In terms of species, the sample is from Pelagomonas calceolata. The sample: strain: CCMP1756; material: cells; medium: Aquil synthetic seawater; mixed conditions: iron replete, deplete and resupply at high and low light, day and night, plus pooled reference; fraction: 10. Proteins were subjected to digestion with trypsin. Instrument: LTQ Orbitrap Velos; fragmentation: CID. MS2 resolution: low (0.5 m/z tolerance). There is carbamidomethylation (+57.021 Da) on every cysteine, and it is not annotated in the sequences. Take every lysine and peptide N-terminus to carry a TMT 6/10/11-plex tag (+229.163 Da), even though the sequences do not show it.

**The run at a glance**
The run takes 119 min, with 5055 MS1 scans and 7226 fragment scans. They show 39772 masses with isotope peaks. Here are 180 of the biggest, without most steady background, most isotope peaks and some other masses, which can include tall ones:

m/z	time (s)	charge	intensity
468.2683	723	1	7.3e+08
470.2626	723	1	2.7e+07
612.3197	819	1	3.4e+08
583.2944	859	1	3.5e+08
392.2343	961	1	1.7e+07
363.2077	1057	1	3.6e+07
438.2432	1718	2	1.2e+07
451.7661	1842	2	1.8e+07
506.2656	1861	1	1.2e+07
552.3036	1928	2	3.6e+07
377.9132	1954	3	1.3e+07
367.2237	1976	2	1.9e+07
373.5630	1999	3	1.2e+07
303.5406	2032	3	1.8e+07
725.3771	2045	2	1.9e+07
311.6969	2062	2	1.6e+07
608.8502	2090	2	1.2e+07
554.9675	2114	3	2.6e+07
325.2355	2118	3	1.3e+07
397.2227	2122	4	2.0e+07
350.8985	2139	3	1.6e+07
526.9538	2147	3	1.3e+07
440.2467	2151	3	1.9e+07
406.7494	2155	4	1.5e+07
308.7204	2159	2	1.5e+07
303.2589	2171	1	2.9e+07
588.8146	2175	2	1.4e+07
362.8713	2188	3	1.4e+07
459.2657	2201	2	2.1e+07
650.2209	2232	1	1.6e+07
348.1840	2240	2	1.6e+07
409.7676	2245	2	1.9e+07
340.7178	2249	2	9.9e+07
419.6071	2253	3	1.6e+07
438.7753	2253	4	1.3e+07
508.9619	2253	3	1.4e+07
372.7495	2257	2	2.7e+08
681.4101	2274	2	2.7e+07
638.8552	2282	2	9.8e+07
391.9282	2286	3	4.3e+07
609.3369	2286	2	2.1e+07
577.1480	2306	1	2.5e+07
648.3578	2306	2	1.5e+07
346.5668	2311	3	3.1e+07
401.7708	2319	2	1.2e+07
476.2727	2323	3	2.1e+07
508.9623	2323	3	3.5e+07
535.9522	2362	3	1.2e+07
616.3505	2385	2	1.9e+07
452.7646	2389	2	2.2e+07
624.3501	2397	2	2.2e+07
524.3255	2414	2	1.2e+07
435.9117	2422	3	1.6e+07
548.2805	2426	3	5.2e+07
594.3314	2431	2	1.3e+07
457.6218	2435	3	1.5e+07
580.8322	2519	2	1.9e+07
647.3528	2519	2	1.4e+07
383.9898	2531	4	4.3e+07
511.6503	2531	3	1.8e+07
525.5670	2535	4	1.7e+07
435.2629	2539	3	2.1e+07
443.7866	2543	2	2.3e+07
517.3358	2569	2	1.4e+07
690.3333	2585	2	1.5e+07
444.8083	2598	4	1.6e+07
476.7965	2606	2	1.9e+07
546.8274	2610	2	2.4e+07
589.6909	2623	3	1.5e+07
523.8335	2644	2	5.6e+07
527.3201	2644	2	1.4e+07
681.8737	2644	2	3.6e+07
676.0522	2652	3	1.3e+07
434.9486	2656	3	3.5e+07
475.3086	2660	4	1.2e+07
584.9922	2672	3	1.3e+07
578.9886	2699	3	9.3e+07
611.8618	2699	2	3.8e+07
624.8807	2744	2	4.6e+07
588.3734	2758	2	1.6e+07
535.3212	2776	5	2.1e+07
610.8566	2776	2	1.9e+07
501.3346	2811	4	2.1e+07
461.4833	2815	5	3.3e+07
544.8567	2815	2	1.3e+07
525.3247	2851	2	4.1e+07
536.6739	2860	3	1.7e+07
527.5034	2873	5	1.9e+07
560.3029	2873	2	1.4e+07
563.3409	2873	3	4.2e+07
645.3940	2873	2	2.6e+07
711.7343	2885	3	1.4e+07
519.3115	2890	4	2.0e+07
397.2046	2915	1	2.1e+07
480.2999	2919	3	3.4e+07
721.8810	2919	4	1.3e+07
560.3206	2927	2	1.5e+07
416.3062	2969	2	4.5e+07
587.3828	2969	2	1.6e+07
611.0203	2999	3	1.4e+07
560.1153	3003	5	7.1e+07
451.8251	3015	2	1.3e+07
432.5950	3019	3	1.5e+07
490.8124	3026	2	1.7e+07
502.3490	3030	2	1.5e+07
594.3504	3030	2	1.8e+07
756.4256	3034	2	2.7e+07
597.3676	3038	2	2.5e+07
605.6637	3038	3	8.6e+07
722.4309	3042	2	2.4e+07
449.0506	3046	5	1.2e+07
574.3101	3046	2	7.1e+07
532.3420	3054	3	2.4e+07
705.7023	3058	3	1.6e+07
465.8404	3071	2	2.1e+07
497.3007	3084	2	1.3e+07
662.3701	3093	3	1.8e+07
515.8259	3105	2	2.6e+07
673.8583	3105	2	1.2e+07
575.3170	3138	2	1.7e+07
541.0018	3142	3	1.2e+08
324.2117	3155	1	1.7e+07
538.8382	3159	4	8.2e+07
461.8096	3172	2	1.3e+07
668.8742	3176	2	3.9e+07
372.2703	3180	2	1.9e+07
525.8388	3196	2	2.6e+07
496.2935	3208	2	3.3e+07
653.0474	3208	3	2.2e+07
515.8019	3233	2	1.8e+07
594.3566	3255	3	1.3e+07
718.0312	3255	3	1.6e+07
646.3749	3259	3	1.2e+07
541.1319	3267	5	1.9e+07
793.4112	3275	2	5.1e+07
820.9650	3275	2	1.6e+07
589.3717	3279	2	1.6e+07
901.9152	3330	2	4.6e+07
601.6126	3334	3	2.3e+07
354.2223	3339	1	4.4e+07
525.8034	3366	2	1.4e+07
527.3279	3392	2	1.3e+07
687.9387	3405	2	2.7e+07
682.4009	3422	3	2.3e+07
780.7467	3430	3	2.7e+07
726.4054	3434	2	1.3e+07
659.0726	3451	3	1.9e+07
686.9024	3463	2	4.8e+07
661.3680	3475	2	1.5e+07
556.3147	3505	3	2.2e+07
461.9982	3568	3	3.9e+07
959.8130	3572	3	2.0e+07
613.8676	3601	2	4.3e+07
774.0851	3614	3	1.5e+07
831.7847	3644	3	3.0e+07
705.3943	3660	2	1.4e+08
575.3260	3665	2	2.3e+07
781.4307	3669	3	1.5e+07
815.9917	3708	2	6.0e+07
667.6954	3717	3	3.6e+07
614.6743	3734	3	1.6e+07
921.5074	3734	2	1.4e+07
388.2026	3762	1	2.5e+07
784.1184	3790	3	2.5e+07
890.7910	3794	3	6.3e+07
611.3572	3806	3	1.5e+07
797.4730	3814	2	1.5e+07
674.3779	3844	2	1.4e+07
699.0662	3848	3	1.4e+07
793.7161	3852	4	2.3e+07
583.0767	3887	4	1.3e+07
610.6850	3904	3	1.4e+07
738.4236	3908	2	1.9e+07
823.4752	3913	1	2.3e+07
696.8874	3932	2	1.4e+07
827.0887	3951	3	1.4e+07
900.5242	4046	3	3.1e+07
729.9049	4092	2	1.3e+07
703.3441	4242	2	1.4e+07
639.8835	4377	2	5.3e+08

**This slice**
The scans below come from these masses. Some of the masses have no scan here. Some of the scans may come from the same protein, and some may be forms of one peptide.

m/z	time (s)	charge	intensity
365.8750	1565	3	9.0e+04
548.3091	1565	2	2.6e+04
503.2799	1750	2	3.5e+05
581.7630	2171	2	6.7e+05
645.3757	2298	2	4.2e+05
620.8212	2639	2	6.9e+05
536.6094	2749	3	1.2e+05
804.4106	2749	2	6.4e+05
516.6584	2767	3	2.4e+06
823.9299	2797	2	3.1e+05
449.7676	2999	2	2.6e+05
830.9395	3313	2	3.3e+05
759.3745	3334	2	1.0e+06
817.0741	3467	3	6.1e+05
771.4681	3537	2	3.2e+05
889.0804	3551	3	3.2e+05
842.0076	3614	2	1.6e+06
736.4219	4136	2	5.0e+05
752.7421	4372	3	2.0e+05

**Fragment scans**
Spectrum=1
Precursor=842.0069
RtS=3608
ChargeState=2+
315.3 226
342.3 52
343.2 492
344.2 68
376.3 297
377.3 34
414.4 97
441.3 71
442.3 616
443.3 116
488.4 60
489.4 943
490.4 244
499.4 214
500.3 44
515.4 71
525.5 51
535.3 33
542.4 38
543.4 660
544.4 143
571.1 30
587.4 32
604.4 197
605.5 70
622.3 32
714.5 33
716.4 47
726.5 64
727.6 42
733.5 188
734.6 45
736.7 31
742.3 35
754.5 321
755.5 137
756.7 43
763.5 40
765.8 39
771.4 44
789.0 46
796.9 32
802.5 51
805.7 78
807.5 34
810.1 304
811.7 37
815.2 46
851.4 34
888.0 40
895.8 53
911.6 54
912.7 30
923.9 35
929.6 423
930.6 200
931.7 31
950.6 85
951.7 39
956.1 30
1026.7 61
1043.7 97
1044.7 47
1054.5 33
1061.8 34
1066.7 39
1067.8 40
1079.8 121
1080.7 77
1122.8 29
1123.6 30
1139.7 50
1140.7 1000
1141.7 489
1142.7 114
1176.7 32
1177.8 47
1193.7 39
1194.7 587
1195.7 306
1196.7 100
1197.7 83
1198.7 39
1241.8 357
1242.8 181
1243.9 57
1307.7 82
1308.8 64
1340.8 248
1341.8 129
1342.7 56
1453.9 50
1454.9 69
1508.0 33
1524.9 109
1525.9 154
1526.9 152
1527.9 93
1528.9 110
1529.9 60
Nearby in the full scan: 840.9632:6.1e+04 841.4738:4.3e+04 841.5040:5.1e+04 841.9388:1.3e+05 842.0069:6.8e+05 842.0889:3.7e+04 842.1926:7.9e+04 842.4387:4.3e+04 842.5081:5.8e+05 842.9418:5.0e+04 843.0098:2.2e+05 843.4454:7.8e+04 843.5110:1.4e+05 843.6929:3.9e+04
Interpreted peaks:
mz,ion
1140.7,y8
489.4,y2
543.4,b3
442.3,b2
1194.7,b9
343.2,b1
1141.7,y8 M+1
929.6,y6
1241.8,y9
754.5,b5
1195.7,b9 M+1
376.3,y1
1340.8,y10
490.4,y2 M+1
315.3,a1
930.6,y6 M+1
604.4,y3
733.5,y4
1242.8,y9 M+1
544.4,b3 M+1
755.5,b5 M+1
1341.8,y10 M+1
1079.8,b8
443.3,b2 M+1
414.4,a2
1043.7,y7
950.6,b7
1307.7,b10
1080.7,b8 M+1
515.4,a3
605.5,y3 M+1
726.5,a5
1308.8,b10 M+1
1026.7,y7-NH3
911.6,y6-H2O
525.5,b3-H2O
1044.7,y7 M+1
1177.8,b9-NH3
716.4,y4-NH3
734.6,y4 M+1
951.7,b7 M+1
377.3,y1 M+1
587.4,y3-NH3
1176.7,b9-H2O
1123.6,y8-NH3
912.7,y6-H2O M+1
Top hit: LVTPNPVEDIK
Certainty: very high, 99%

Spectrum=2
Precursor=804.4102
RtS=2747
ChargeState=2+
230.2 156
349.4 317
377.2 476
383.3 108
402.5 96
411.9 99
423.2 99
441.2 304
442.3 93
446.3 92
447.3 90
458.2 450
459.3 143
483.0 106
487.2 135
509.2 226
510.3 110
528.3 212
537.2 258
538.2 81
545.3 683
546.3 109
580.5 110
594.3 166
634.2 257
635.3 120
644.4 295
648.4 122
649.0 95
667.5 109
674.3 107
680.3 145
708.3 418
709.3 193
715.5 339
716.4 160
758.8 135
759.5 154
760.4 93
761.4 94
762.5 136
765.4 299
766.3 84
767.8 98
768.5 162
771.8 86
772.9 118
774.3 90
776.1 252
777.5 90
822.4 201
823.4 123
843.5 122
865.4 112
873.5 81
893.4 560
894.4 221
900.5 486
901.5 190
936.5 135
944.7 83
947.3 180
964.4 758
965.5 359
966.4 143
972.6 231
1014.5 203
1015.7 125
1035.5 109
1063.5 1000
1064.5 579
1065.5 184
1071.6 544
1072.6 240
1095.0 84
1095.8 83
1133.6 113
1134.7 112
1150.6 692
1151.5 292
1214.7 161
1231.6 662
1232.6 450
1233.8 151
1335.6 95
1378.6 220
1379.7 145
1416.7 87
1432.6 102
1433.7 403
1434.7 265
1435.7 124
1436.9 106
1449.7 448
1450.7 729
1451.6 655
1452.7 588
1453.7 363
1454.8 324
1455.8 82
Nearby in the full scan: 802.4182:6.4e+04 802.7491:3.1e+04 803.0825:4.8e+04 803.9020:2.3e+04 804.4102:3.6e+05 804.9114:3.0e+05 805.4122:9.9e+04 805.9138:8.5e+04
Interpreted peaks:
mz,ion
1063.5,b9
964.4,b8
1150.6,b10
545.3,y5
1231.6,y13
1064.5,b9 M+1
893.4,b7
1071.6,y12
900.5,y10
377.2,b1
458.2,y4
1232.6,y13 M+1
708.3,b4
1433.7,b13
965.5,b8 M+1
715.5,y7
349.4,a1 or y7-H2O²⁺
765.4,b5
644.4,y6
1151.5,b10 M+1
1434.7,b13 M+1
537.2,b2
1072.6,y12 M+1
509.2,a2
894.4,b7 M+1
528.3,y5-NH3
1014.5,y11
822.4,b6
709.3,b4 M+1
901.5,y10 M+1
594.3,b3
716.4,y7 M+1
680.3,a4
459.3,y4 M+1
1015.7,y11 M+1
823.4,b6 M+1
843.5,y9
1133.6,b10-NH3
865.4,a7
546.3,y5 M+1
1416.7,b13-NH3
766.3,b5 M+1
538.2,b2 M+1
Top hit: FCGNGGAAVSPSVR
Certainty: very high, 99%

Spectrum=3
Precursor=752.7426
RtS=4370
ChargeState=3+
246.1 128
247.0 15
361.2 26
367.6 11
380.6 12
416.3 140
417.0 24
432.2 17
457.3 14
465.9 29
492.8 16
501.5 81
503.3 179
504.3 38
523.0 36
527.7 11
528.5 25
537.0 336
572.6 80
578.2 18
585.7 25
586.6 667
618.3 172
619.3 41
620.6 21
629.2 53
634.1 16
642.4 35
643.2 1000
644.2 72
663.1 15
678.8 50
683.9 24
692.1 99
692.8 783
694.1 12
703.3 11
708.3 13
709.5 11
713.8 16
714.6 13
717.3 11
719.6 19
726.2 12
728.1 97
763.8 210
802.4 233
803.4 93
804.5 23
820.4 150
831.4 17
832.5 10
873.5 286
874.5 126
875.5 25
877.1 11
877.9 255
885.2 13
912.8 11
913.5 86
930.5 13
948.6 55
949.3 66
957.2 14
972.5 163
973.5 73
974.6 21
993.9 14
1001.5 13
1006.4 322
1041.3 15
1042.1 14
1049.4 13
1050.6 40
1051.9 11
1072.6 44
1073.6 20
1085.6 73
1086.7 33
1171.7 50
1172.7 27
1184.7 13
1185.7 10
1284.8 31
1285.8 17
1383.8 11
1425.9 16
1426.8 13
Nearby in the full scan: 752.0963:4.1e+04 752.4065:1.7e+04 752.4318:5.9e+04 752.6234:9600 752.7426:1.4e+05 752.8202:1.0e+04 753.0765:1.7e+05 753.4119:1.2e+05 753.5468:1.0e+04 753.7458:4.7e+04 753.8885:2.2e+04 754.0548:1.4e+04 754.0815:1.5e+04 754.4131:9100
Interpreted peaks:
mz,ion
643.2,b10²⁺
692.8,b11²⁺
586.6,b9²⁺
537.0,b8²⁺
1006.4,b18²⁺
873.5,y9
877.9,b15²⁺
802.4,y8
763.8,b13²⁺
503.3,y5
618.3,y6
972.5,y10
820.4,b14²⁺
416.3,b5²⁺
246.1,y2
874.5,y9 M+1
728.1,b12²⁺
803.4,y8 M+1
913.5,y18²⁺ or b6-NH3
501.5,b7²⁺
1085.6,y11
948.6,b17²⁺
1171.7,b9
1072.6,b8
504.3,y5 M+1
1086.7,y11 M+1
1284.8,b10
465.9,b6²⁺
1172.7,b9 M+1
361.2,y3
1073.6,b8 M+1
1285.8,b10 M+1
1425.9,y15
1184.7,y12
1426.8,y15 M+1
1383.8,b11
1185.7,y12 M+1
Top hit: SNREDVAAVLVAALDAADAR
Certainty: very high, 99%

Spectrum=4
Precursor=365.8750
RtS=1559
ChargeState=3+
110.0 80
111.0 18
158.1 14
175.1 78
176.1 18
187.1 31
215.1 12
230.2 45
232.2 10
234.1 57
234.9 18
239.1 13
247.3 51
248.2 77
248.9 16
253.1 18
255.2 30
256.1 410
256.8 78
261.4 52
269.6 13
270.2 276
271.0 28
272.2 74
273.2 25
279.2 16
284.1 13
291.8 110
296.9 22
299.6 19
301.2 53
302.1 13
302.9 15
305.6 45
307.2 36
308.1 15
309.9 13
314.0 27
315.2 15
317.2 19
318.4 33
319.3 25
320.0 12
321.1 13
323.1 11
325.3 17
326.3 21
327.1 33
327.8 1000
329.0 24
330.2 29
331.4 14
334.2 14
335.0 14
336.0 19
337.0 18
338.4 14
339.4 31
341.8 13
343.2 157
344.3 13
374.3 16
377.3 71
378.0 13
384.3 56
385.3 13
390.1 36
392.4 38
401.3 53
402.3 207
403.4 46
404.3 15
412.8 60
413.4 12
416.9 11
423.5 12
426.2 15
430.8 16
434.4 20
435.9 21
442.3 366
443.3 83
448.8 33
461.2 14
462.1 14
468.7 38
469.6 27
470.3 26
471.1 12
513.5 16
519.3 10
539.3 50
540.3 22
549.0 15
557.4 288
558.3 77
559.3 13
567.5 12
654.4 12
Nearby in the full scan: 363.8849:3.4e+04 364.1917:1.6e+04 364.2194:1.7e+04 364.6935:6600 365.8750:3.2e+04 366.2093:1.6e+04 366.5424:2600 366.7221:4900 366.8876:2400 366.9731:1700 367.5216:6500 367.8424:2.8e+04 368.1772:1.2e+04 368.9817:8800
Interpreted peaks:
mz,ion
327.8,b4²⁺
442.3,y4
557.4,y5
270.2,b3²⁺ or y5-H2O²⁺
402.3,b2
343.2,y3
443.3,y4 M+1
110.0,Imm-H
175.1,y1
558.3,y5 M+1
272.2,y2
377.3,b5²⁺
412.8,b6²⁺
384.3,b2-H2O
301.2,b1
403.4,b2 M+1
255.2,y2-NH3
385.3,b2-H2O M+1
Top hit: ATHDVAPR
Certainty: very high, 99%

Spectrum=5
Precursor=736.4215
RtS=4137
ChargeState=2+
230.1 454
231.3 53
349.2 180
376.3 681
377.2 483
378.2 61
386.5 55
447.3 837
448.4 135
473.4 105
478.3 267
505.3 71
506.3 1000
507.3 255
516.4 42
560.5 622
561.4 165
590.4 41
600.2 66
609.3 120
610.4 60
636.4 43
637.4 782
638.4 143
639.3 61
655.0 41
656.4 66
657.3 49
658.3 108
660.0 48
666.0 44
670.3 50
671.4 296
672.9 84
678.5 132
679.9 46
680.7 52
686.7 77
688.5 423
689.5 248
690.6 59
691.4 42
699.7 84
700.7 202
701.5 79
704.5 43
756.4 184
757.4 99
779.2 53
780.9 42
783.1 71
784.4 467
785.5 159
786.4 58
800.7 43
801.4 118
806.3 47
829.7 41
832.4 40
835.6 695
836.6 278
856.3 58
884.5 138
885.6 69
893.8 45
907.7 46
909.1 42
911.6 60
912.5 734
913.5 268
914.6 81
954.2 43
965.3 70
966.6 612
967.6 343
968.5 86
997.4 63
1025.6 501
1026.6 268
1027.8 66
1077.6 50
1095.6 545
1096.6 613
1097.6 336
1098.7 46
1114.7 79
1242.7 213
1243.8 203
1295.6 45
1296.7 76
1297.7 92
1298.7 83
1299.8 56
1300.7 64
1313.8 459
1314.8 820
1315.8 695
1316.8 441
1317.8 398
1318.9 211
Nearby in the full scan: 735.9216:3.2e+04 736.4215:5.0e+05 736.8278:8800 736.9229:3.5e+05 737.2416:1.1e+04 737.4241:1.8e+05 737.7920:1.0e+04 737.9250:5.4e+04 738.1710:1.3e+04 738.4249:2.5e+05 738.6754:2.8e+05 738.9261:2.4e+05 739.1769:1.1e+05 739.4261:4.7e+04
Interpreted peaks:
mz,ion
506.3,b2
447.3,y2
637.4,b3
912.5,b5
835.6,y5
376.3,y1
560.5,y3
1096.6,b7
966.6,y6
1095.6,y7
1025.6,b6
784.4,b4
688.5,y4
967.6,y6 M+1
1097.6,b7 M+1
671.4,y4-NH3
836.6,y5 M+1
913.5,b5 M+1
1026.6,b6 M+1
478.3,a2
507.3,b2 M+1
689.5,y4 M+1
756.4,a4
349.2,a1
561.4,y3 M+1
785.5,b4 M+1
638.4,b3 M+1
884.5,a5
448.4,y2 M+1
609.3,a3
1077.6,y7-H2O
Top hit: FEMFQLAK
Certainty: very high, 99%

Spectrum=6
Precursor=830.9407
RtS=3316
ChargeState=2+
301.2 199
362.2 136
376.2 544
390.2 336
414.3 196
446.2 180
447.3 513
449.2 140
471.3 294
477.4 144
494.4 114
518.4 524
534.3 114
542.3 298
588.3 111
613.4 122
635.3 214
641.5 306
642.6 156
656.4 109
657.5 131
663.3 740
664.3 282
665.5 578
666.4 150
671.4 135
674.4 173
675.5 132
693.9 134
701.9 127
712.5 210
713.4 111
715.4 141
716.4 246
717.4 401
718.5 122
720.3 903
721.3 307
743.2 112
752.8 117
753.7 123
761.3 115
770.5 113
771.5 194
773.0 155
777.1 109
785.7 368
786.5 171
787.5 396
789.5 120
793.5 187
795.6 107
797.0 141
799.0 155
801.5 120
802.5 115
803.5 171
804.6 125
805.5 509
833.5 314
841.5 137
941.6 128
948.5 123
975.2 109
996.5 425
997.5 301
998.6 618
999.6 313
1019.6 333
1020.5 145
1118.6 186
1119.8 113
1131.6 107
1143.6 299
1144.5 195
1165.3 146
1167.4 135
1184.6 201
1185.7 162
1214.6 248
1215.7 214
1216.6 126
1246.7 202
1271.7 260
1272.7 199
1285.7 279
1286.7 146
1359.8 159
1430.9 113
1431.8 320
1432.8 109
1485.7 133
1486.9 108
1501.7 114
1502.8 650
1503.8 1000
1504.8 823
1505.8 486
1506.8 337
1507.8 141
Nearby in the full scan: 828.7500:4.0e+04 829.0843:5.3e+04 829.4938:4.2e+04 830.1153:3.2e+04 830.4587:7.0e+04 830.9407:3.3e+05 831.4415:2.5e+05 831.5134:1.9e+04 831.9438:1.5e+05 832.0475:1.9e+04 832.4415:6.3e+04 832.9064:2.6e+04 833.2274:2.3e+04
Interpreted peaks:
mz,ion
720.3,b5
663.3,b4
998.6,y7
665.5,y4
376.2,y1
518.4,y3
447.3,y2
996.5,b7
390.2,b1
833.5,b6
999.6,y7 M+1
721.3,b5 M+1
997.5,b7 M+1
1143.6,b8
471.3,y6²⁺
664.3,b4 M+1
1285.7,b10
1271.7,y10
1214.6,b9
1215.7,b9 M+1
635.3,a4
1184.6,y9
1272.7,y10 M+1
1144.5,b8 M+1
1185.7,y9 M+1
666.4,y4 M+1
1286.7,b10 M+1
477.4,b2
449.2,a2
362.2,a1
941.6,y6
534.3,b3
Top hit: CSGEGIYFAAK
Certainty: very high, 99%

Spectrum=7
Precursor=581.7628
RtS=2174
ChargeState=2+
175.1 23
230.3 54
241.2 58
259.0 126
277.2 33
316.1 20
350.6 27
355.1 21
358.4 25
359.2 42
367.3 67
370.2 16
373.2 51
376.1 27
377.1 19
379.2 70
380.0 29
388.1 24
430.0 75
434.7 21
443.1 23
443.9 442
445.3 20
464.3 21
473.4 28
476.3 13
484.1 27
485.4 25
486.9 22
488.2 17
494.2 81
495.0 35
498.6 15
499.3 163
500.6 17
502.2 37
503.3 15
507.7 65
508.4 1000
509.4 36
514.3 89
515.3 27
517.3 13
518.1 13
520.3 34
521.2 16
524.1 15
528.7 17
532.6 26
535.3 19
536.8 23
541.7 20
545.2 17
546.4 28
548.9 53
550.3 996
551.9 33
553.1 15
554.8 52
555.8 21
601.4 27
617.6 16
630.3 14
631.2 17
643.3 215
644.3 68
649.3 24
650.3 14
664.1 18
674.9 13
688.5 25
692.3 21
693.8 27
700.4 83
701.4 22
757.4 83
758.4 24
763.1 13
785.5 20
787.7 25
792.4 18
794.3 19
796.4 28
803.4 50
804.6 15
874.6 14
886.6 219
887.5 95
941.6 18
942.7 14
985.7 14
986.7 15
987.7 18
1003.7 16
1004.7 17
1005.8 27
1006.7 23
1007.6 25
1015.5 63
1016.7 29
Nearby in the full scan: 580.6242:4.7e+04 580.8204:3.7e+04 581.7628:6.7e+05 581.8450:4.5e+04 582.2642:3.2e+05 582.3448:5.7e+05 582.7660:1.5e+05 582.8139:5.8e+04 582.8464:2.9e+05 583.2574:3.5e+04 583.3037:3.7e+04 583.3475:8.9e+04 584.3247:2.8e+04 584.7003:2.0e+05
Interpreted peaks:
mz,ion
508.4,b7²⁺
443.9,b6²⁺
886.6,b6
643.3,b3
499.3,b7-H2O²⁺
259.0,y2-H2O
887.5,b6 M+1
514.3,b2
700.4,b4
757.4,b5
644.3,b3 M+1
367.3,b1
1015.5,b7
502.2,y5-H2O
520.3,y5
277.2,y2
1016.7,b7 M+1
796.4,y7
515.3,b2 M+1
758.4,b5 M+1
649.3,y6
701.4,b4 M+1
503.3,y5-H2O M+1
Top hit: HFEGGEEE
Certainty: high, 90%

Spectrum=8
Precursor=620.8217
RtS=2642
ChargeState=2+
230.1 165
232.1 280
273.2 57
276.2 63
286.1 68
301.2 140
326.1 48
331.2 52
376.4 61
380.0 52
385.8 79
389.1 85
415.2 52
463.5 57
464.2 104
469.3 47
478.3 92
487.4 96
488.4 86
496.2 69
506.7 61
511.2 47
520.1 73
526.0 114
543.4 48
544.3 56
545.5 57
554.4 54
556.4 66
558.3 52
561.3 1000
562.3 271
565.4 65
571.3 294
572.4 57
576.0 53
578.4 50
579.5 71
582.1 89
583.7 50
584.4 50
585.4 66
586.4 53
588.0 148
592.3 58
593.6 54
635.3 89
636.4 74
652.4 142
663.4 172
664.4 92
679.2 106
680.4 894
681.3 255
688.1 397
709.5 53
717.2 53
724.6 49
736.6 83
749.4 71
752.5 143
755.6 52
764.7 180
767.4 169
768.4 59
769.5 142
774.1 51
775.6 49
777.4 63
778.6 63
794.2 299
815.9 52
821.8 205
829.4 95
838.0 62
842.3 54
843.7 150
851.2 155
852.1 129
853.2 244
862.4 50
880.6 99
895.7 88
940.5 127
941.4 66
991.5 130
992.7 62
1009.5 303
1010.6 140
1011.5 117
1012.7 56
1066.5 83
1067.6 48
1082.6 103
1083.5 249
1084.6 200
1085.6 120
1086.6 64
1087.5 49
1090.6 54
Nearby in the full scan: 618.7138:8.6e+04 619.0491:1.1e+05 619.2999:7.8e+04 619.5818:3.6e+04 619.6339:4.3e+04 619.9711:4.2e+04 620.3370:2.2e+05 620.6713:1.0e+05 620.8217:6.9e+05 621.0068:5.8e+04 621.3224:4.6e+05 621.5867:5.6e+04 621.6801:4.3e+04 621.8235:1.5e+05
Interpreted peaks:
mz,ion
561.3,y5
680.4,b4
1009.5,b7
232.1,y2
562.3,y5 M+1
681.3,b4 M+1
767.4,b5
652.4,a4
1010.6,b7 M+1
301.2,b1
991.5,b7-H2O
940.5,y8
464.2,b2
880.6,b6
1066.5,b8
749.4,b5-H2O
941.4,y8 M+1
565.4,b3
777.4,y7
992.7,b7-H2O M+1
768.4,b5 M+1
273.2,a1
544.3,y5-NH3
862.4,b6-H2O
1067.6,b8 M+1
Top hit: AYTDSLEGR
Certainty: very high, 99%

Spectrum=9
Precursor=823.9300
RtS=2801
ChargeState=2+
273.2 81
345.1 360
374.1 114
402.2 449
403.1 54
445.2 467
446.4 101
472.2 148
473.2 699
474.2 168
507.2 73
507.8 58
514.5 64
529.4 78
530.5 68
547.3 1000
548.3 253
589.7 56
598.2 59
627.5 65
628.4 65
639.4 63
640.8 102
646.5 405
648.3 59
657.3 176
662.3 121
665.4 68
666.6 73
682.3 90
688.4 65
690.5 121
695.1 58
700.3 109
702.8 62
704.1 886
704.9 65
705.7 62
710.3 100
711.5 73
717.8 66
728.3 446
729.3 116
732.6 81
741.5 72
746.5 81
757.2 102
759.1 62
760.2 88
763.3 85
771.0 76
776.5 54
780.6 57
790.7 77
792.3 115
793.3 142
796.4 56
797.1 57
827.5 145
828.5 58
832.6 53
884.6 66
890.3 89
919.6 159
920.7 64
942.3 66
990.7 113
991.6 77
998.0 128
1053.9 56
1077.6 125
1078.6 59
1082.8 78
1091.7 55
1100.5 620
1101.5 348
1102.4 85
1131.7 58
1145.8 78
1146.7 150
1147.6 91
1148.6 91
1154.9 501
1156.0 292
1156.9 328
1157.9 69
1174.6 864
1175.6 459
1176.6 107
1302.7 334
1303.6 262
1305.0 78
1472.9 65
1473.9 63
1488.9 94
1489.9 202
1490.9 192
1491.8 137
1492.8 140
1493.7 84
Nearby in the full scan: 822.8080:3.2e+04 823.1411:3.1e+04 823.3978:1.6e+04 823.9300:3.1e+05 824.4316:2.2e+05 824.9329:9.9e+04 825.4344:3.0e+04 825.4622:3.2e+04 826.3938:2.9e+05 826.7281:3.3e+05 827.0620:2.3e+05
Interpreted peaks:
mz,ion
547.3,y5
1174.6,y12
473.2,b3
1100.5,b10
445.2,a3
1175.6,y12 M+1
402.2,b2
728.3,b6
345.1,b1
1101.5,b10 M+1
1302.7,y14
1303.6,y14 M+1
548.3,y5 M+1
657.3,b5
474.2,b3 M+1
919.6,y9
827.5,b7
1077.6,y11
662.3,y6
729.3,b6 M+1
374.1,a2
700.3,a6
710.3,b6-H2O
763.3,y7
920.7,y9 M+1
639.4,b5-H2O
1078.6,y11 M+1
828.5,b7 M+1
403.1,b2 M+1
Top hit: DGAPSAVGTDLTASR
Certainty: very high, 99%

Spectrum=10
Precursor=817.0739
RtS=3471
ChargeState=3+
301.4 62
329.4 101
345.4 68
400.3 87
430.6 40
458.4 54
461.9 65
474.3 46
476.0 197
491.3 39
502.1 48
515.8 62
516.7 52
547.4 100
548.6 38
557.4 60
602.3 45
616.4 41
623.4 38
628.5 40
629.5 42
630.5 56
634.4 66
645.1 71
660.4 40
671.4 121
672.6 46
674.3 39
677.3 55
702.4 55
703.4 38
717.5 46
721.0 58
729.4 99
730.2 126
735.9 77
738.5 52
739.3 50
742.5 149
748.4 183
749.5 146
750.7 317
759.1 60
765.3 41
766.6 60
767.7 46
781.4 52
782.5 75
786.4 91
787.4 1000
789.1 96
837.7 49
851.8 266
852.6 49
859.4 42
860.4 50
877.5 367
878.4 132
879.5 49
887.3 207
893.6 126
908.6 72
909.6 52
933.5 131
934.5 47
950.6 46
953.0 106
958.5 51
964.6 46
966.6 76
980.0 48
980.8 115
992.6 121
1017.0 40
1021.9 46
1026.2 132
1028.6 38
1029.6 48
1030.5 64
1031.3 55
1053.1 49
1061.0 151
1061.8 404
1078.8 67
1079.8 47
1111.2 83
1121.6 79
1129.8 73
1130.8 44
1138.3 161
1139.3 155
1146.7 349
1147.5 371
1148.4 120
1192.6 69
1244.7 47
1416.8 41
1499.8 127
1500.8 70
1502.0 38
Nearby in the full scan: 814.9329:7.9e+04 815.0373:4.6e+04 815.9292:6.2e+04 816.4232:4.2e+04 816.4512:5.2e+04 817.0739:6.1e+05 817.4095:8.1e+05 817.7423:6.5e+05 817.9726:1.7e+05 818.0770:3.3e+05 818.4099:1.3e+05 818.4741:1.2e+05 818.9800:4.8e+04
Interpreted peaks:
mz,ion
877.5,y7
750.7,y13²⁺
851.8,b13²⁺
887.3,b14²⁺
476.0,b6²⁺
748.4,y6
1138.3,b18²⁺
1061.0,y18²⁺
878.4,y7 M+1
933.5,b6-NH3
1499.8,y13
992.6,y8
329.4,b1
547.4,b3
729.4,b11²⁺
400.3,b2
1121.6,y9
908.6,y15²⁺
1500.8,y13 M+1
1192.6,y10
634.4,b4
301.4,a1
677.3,y5
1029.6,b7-H2O
934.5,b6-NH3 M+1
950.6,b6
859.4,y7-H2O
616.4,b4-H2O
660.4,y5-NH3
491.3,y4
548.6,b3 M+1
Top hit: VAFSCRPPLAEDEAWTTNR
Certainty: very high, 99%

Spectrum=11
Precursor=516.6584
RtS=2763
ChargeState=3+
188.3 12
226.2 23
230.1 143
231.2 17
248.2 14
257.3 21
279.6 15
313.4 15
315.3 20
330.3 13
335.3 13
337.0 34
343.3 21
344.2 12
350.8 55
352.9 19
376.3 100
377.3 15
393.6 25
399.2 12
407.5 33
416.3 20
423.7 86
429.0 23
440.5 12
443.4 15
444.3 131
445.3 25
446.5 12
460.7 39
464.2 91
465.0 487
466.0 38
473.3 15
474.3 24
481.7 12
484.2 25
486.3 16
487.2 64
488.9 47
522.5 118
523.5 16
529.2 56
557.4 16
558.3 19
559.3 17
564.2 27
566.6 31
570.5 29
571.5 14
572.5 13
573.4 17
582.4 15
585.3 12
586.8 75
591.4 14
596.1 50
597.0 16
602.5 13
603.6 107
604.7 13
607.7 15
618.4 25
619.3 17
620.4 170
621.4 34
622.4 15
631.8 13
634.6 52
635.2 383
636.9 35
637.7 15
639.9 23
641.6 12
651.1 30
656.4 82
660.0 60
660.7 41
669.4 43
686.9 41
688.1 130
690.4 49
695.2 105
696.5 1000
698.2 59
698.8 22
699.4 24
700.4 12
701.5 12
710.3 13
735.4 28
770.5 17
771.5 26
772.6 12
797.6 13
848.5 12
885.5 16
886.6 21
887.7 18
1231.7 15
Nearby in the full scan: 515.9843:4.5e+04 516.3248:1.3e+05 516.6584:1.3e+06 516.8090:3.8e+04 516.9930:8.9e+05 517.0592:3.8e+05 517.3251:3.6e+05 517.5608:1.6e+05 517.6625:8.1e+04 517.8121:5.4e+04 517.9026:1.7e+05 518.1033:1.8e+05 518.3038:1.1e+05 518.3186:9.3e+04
Interpreted peaks:
mz,ion
465.0,b4²⁺
620.4,y3
522.5,b5²⁺
603.6,y6²⁺
376.3,y1
586.8,b6²⁺
487.2,y2-H2O
350.8,b2²⁺
621.4,y3 M+1
407.5,b3²⁺
735.4,y4
343.3,b1
315.3,a1
377.3,y1 M+1
Top hit: IKIDDEK
Certainty: very high, 98%

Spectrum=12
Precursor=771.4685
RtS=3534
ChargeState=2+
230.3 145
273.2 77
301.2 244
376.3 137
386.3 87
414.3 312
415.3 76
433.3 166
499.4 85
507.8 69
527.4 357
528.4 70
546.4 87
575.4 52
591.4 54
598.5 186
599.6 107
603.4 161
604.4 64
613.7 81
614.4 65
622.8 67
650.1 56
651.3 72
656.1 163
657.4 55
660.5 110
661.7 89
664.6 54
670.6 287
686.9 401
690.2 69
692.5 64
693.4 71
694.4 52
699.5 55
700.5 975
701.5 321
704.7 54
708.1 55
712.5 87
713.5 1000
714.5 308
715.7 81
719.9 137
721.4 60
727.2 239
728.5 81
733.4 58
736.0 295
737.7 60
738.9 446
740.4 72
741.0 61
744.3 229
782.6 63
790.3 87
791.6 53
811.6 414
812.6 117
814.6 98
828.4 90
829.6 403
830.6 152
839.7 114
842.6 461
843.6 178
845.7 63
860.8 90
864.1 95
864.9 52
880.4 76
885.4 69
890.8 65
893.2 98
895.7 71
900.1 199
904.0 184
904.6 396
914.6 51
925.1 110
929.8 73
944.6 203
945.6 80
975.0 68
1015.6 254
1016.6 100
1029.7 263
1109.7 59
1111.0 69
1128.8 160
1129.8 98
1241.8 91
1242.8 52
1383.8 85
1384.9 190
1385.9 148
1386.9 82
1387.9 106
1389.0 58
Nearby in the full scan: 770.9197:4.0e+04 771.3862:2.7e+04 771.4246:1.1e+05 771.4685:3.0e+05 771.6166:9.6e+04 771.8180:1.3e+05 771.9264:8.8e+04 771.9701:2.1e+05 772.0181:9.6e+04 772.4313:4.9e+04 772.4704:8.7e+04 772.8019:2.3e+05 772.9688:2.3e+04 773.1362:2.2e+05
Interpreted peaks:
mz,ion
713.5,b5
700.5,y5
842.6,b6
829.6,y6
527.4,b3
701.5,y5 M+1
414.3,b2
714.5,b5 M+1
1015.6,y8
301.2,b1
944.6,y7
598.5,b4
843.6,b6 M+1
433.3,y2
603.4,y4
1128.8,y9
830.6,y6 M+1
376.3,y1
1016.6,y8 M+1
814.6,a6
1129.8,y9 M+1
1241.8,y10
546.4,y3
386.3,a2
499.4,a3
945.6,y7 M+1
604.4,y4 M+1
1109.7,b9
1242.8,y10 M+1
Top hit: ALLADEPGLGK
Certainty: very high, 99%

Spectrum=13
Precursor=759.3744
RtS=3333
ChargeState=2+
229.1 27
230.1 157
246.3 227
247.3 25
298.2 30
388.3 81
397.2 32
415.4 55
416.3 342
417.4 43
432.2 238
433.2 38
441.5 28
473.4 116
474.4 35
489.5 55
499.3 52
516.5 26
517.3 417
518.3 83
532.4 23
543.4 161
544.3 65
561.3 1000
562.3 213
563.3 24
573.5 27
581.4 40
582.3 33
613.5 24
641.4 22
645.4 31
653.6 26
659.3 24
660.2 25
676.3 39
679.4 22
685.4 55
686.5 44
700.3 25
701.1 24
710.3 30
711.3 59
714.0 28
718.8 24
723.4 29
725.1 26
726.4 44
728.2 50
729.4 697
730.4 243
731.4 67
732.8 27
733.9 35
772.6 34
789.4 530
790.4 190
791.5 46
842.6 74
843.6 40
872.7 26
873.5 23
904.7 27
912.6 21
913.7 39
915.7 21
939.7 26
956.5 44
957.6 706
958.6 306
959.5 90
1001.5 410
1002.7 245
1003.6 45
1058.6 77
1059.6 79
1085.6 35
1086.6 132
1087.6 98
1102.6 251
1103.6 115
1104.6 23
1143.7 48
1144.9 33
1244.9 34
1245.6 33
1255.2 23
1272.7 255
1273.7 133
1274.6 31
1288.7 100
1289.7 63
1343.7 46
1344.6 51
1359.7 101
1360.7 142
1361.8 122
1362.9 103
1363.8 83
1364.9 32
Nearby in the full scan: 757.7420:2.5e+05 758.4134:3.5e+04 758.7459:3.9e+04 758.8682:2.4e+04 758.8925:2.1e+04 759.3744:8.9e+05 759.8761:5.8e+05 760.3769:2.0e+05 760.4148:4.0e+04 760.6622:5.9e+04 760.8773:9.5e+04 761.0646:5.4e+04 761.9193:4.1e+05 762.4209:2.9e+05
Interpreted peaks:
mz,ion
561.3,y5
957.6,b6
729.4,b4
789.4,y7
517.3,b2
1001.5,y9
416.3,b1
958.6,b6 M+1
1272.7,b9
1102.6,y10
1002.7,y9 M+1
730.4,b4 M+1
432.2,y4
246.3,y2
562.3,y5 M+1
790.4,y7 M+1
1273.7,b9 M+1
1086.6,b7
1103.6,y10 M+1
1087.6,b7 M+1
518.3,b2 M+1
388.3,a1
1058.6,a7
842.6,b5
711.3,b4-H2O
489.5,a2
499.3,b2-H2O
1143.7,b8
1343.7,b10
417.4,b1 M+1
843.6,b5 M+1
676.3,y6
433.2,y4 M+1
1085.6,y10-NH3
1144.9,b8 M+1
659.3,y6-NH3
Top hit: WTPDLDEGEAR
Certainty: very high, 99%

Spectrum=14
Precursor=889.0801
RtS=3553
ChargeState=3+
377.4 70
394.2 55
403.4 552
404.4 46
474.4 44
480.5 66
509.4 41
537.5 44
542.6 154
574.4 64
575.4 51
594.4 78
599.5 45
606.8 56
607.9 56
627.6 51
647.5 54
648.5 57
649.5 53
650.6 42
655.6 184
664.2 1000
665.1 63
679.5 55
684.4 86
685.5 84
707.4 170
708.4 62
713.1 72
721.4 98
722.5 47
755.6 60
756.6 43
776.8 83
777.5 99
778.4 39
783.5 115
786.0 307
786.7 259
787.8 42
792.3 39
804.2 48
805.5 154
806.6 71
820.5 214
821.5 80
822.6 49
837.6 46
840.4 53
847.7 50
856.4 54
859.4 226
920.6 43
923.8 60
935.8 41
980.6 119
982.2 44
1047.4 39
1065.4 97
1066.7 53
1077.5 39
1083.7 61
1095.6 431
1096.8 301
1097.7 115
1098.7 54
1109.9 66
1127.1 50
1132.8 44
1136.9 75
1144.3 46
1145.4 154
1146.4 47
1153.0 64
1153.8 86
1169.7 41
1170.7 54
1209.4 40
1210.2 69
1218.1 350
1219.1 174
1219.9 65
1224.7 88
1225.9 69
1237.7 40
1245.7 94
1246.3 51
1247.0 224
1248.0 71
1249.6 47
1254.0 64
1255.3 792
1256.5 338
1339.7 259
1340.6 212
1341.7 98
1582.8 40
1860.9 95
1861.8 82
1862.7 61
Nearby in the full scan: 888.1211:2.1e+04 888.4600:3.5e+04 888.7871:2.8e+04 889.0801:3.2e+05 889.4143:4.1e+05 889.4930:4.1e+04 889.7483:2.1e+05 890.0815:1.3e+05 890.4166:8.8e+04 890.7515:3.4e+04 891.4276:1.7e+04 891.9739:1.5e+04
Interpreted peaks:
mz,ion
664.2,y9²⁺
403.4,y5²⁺
1095.6,b7
786.0,y11²⁺
1096.8,b7 M+1
1339.7,b9
820.5,b5
1340.6,b9 M+1
707.4,b4
805.5,y5
542.6,y7²⁺
1145.4,y17²⁺
980.6,b6
721.4,y10²⁺
1065.4,y16²⁺
1860.9,b13
1224.7,b8
1861.8,b13 M+1
821.5,b5 M+1
594.4,b3
806.6,y5 M+1
377.4,b1
1153.0,b15²⁺
708.4,b4 M+1
1083.7,y7
1066.7,y7-NH3
1246.3,b17²⁺
920.6,y6
509.4,a2
1582.8,b11
Top hit: FCGLLCDEDNEYDKSEGR
Certainty: very high, 99%

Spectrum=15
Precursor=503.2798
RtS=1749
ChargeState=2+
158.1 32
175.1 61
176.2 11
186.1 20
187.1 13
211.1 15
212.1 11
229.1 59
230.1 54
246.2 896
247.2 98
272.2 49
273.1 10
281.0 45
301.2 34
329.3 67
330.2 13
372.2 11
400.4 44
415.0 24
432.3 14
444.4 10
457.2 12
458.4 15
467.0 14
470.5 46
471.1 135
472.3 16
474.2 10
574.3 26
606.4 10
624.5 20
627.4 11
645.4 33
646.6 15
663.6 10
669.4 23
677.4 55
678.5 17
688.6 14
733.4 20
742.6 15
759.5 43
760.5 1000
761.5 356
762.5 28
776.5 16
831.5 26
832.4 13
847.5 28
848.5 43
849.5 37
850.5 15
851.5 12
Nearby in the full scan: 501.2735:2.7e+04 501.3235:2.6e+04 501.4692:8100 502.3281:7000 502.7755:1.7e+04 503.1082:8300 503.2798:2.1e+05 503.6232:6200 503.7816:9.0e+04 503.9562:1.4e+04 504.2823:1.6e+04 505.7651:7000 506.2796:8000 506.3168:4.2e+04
Interpreted peaks:
mz,ion
760.5,b6
246.2,y2
761.5,b6 M+1
329.3,b1
175.1,y1
229.1,y2-NH3
677.4,y7
400.4,b2
301.2,a1
645.4,b5
158.1,y1-NH3
831.5,b7
574.3,b4
678.5,y7 M+1
646.6,b5 M+1
832.4,b7 M+1
Top hit: VASSADAR
Certainty: very high, 99%

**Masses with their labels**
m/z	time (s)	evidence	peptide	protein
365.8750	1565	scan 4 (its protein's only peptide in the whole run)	ATHDVAPR	histidine kinase (A0A7S4E2D3) (rests on one peptide)
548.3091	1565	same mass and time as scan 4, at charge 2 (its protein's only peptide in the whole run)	ATHDVAPR	histidine kinase (A0A7S4E2D3) (rests on one peptide)
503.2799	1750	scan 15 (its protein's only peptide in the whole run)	VASSADAR	Small-subunit processome Utp12 domain-containing protein (A0A8J2S589) (rests on one peptide)
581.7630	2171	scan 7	HFEGGEEE	DM2 domain-containing protein (A0A8J2SJD4)
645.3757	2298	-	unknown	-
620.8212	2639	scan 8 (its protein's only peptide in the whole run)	AYTDSLEGR	Uncharacterized protein (A0A7S3ZK78) (rests on one peptide)
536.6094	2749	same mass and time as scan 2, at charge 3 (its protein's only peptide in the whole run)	FCGNGGAAVSPSVR	AMP-dependent synthetase/ligase domain-containing protein (A0A7S4E9K7) (rests on one peptide)
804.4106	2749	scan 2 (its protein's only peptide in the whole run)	FCGNGGAAVSPSVR	AMP-dependent synthetase/ligase domain-containing protein (A0A7S4E9K7) (rests on one peptide)
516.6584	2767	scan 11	IKIDDEK	Geranylgeranyl diphosphate reductase, chloroplastic (A0A8J2WL41)
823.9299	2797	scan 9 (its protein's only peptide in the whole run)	DGAPSAVGTDLTASR	Uncharacterized protein (A0A8J2SQ84) (rests on one peptide)
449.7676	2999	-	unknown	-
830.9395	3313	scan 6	CSGEGIYFAAK	Geranylgeranyl diphosphate reductase, chloroplastic (A0A8J2WL41)
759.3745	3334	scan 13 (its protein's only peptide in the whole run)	WTPDLDEGEAR	Proteasome subunit beta (A0A7S3ZJK1) (rests on one peptide)
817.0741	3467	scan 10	VAFSCRPPLAEDEAWTTNR	Peptidase S9 prolyl oligopeptidase catalytic domain-containing protein (A0A8J2SXA5)
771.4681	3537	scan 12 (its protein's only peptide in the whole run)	ALLADEPGLGK	Helicase ATP-binding domain-containing protein (A0A8J2X436) (rests on one peptide)
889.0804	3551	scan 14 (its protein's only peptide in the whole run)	FCGLLCDEDNEYDKSEGR	Flavodoxin-like domain-containing protein (A0A8J2WVX7) (rests on one peptide)
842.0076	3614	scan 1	LVTPNPVEDIK	Geranylgeranyl diphosphate reductase, chloroplastic (A0A8J2WL41)
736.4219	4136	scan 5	FEMFQLAK	DM2 domain-containing protein (A0A8J2SJD4)
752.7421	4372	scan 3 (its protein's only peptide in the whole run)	SNREDVAAVLVAALDAADAR	NAD(P)-binding domain-containing protein (A0A7S3ZPY1) (rests on one peptide)

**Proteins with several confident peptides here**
- Scans 1, 6 and 11: 3 peptides of Geranylgeranyl diphosphate reductase, chloroplastic (PECAL_3P24310, A0A8J2WL41). These scans cover residues 266-272, 370-380 and 463-473 of its 505 residues.
- Scans 5 and 7: 2 peptides of DM2 domain-containing protein (PECAL_2P06560, A0A8J2SJD4). These scans cover residues 381-388 and 393-400 of its 400 residues.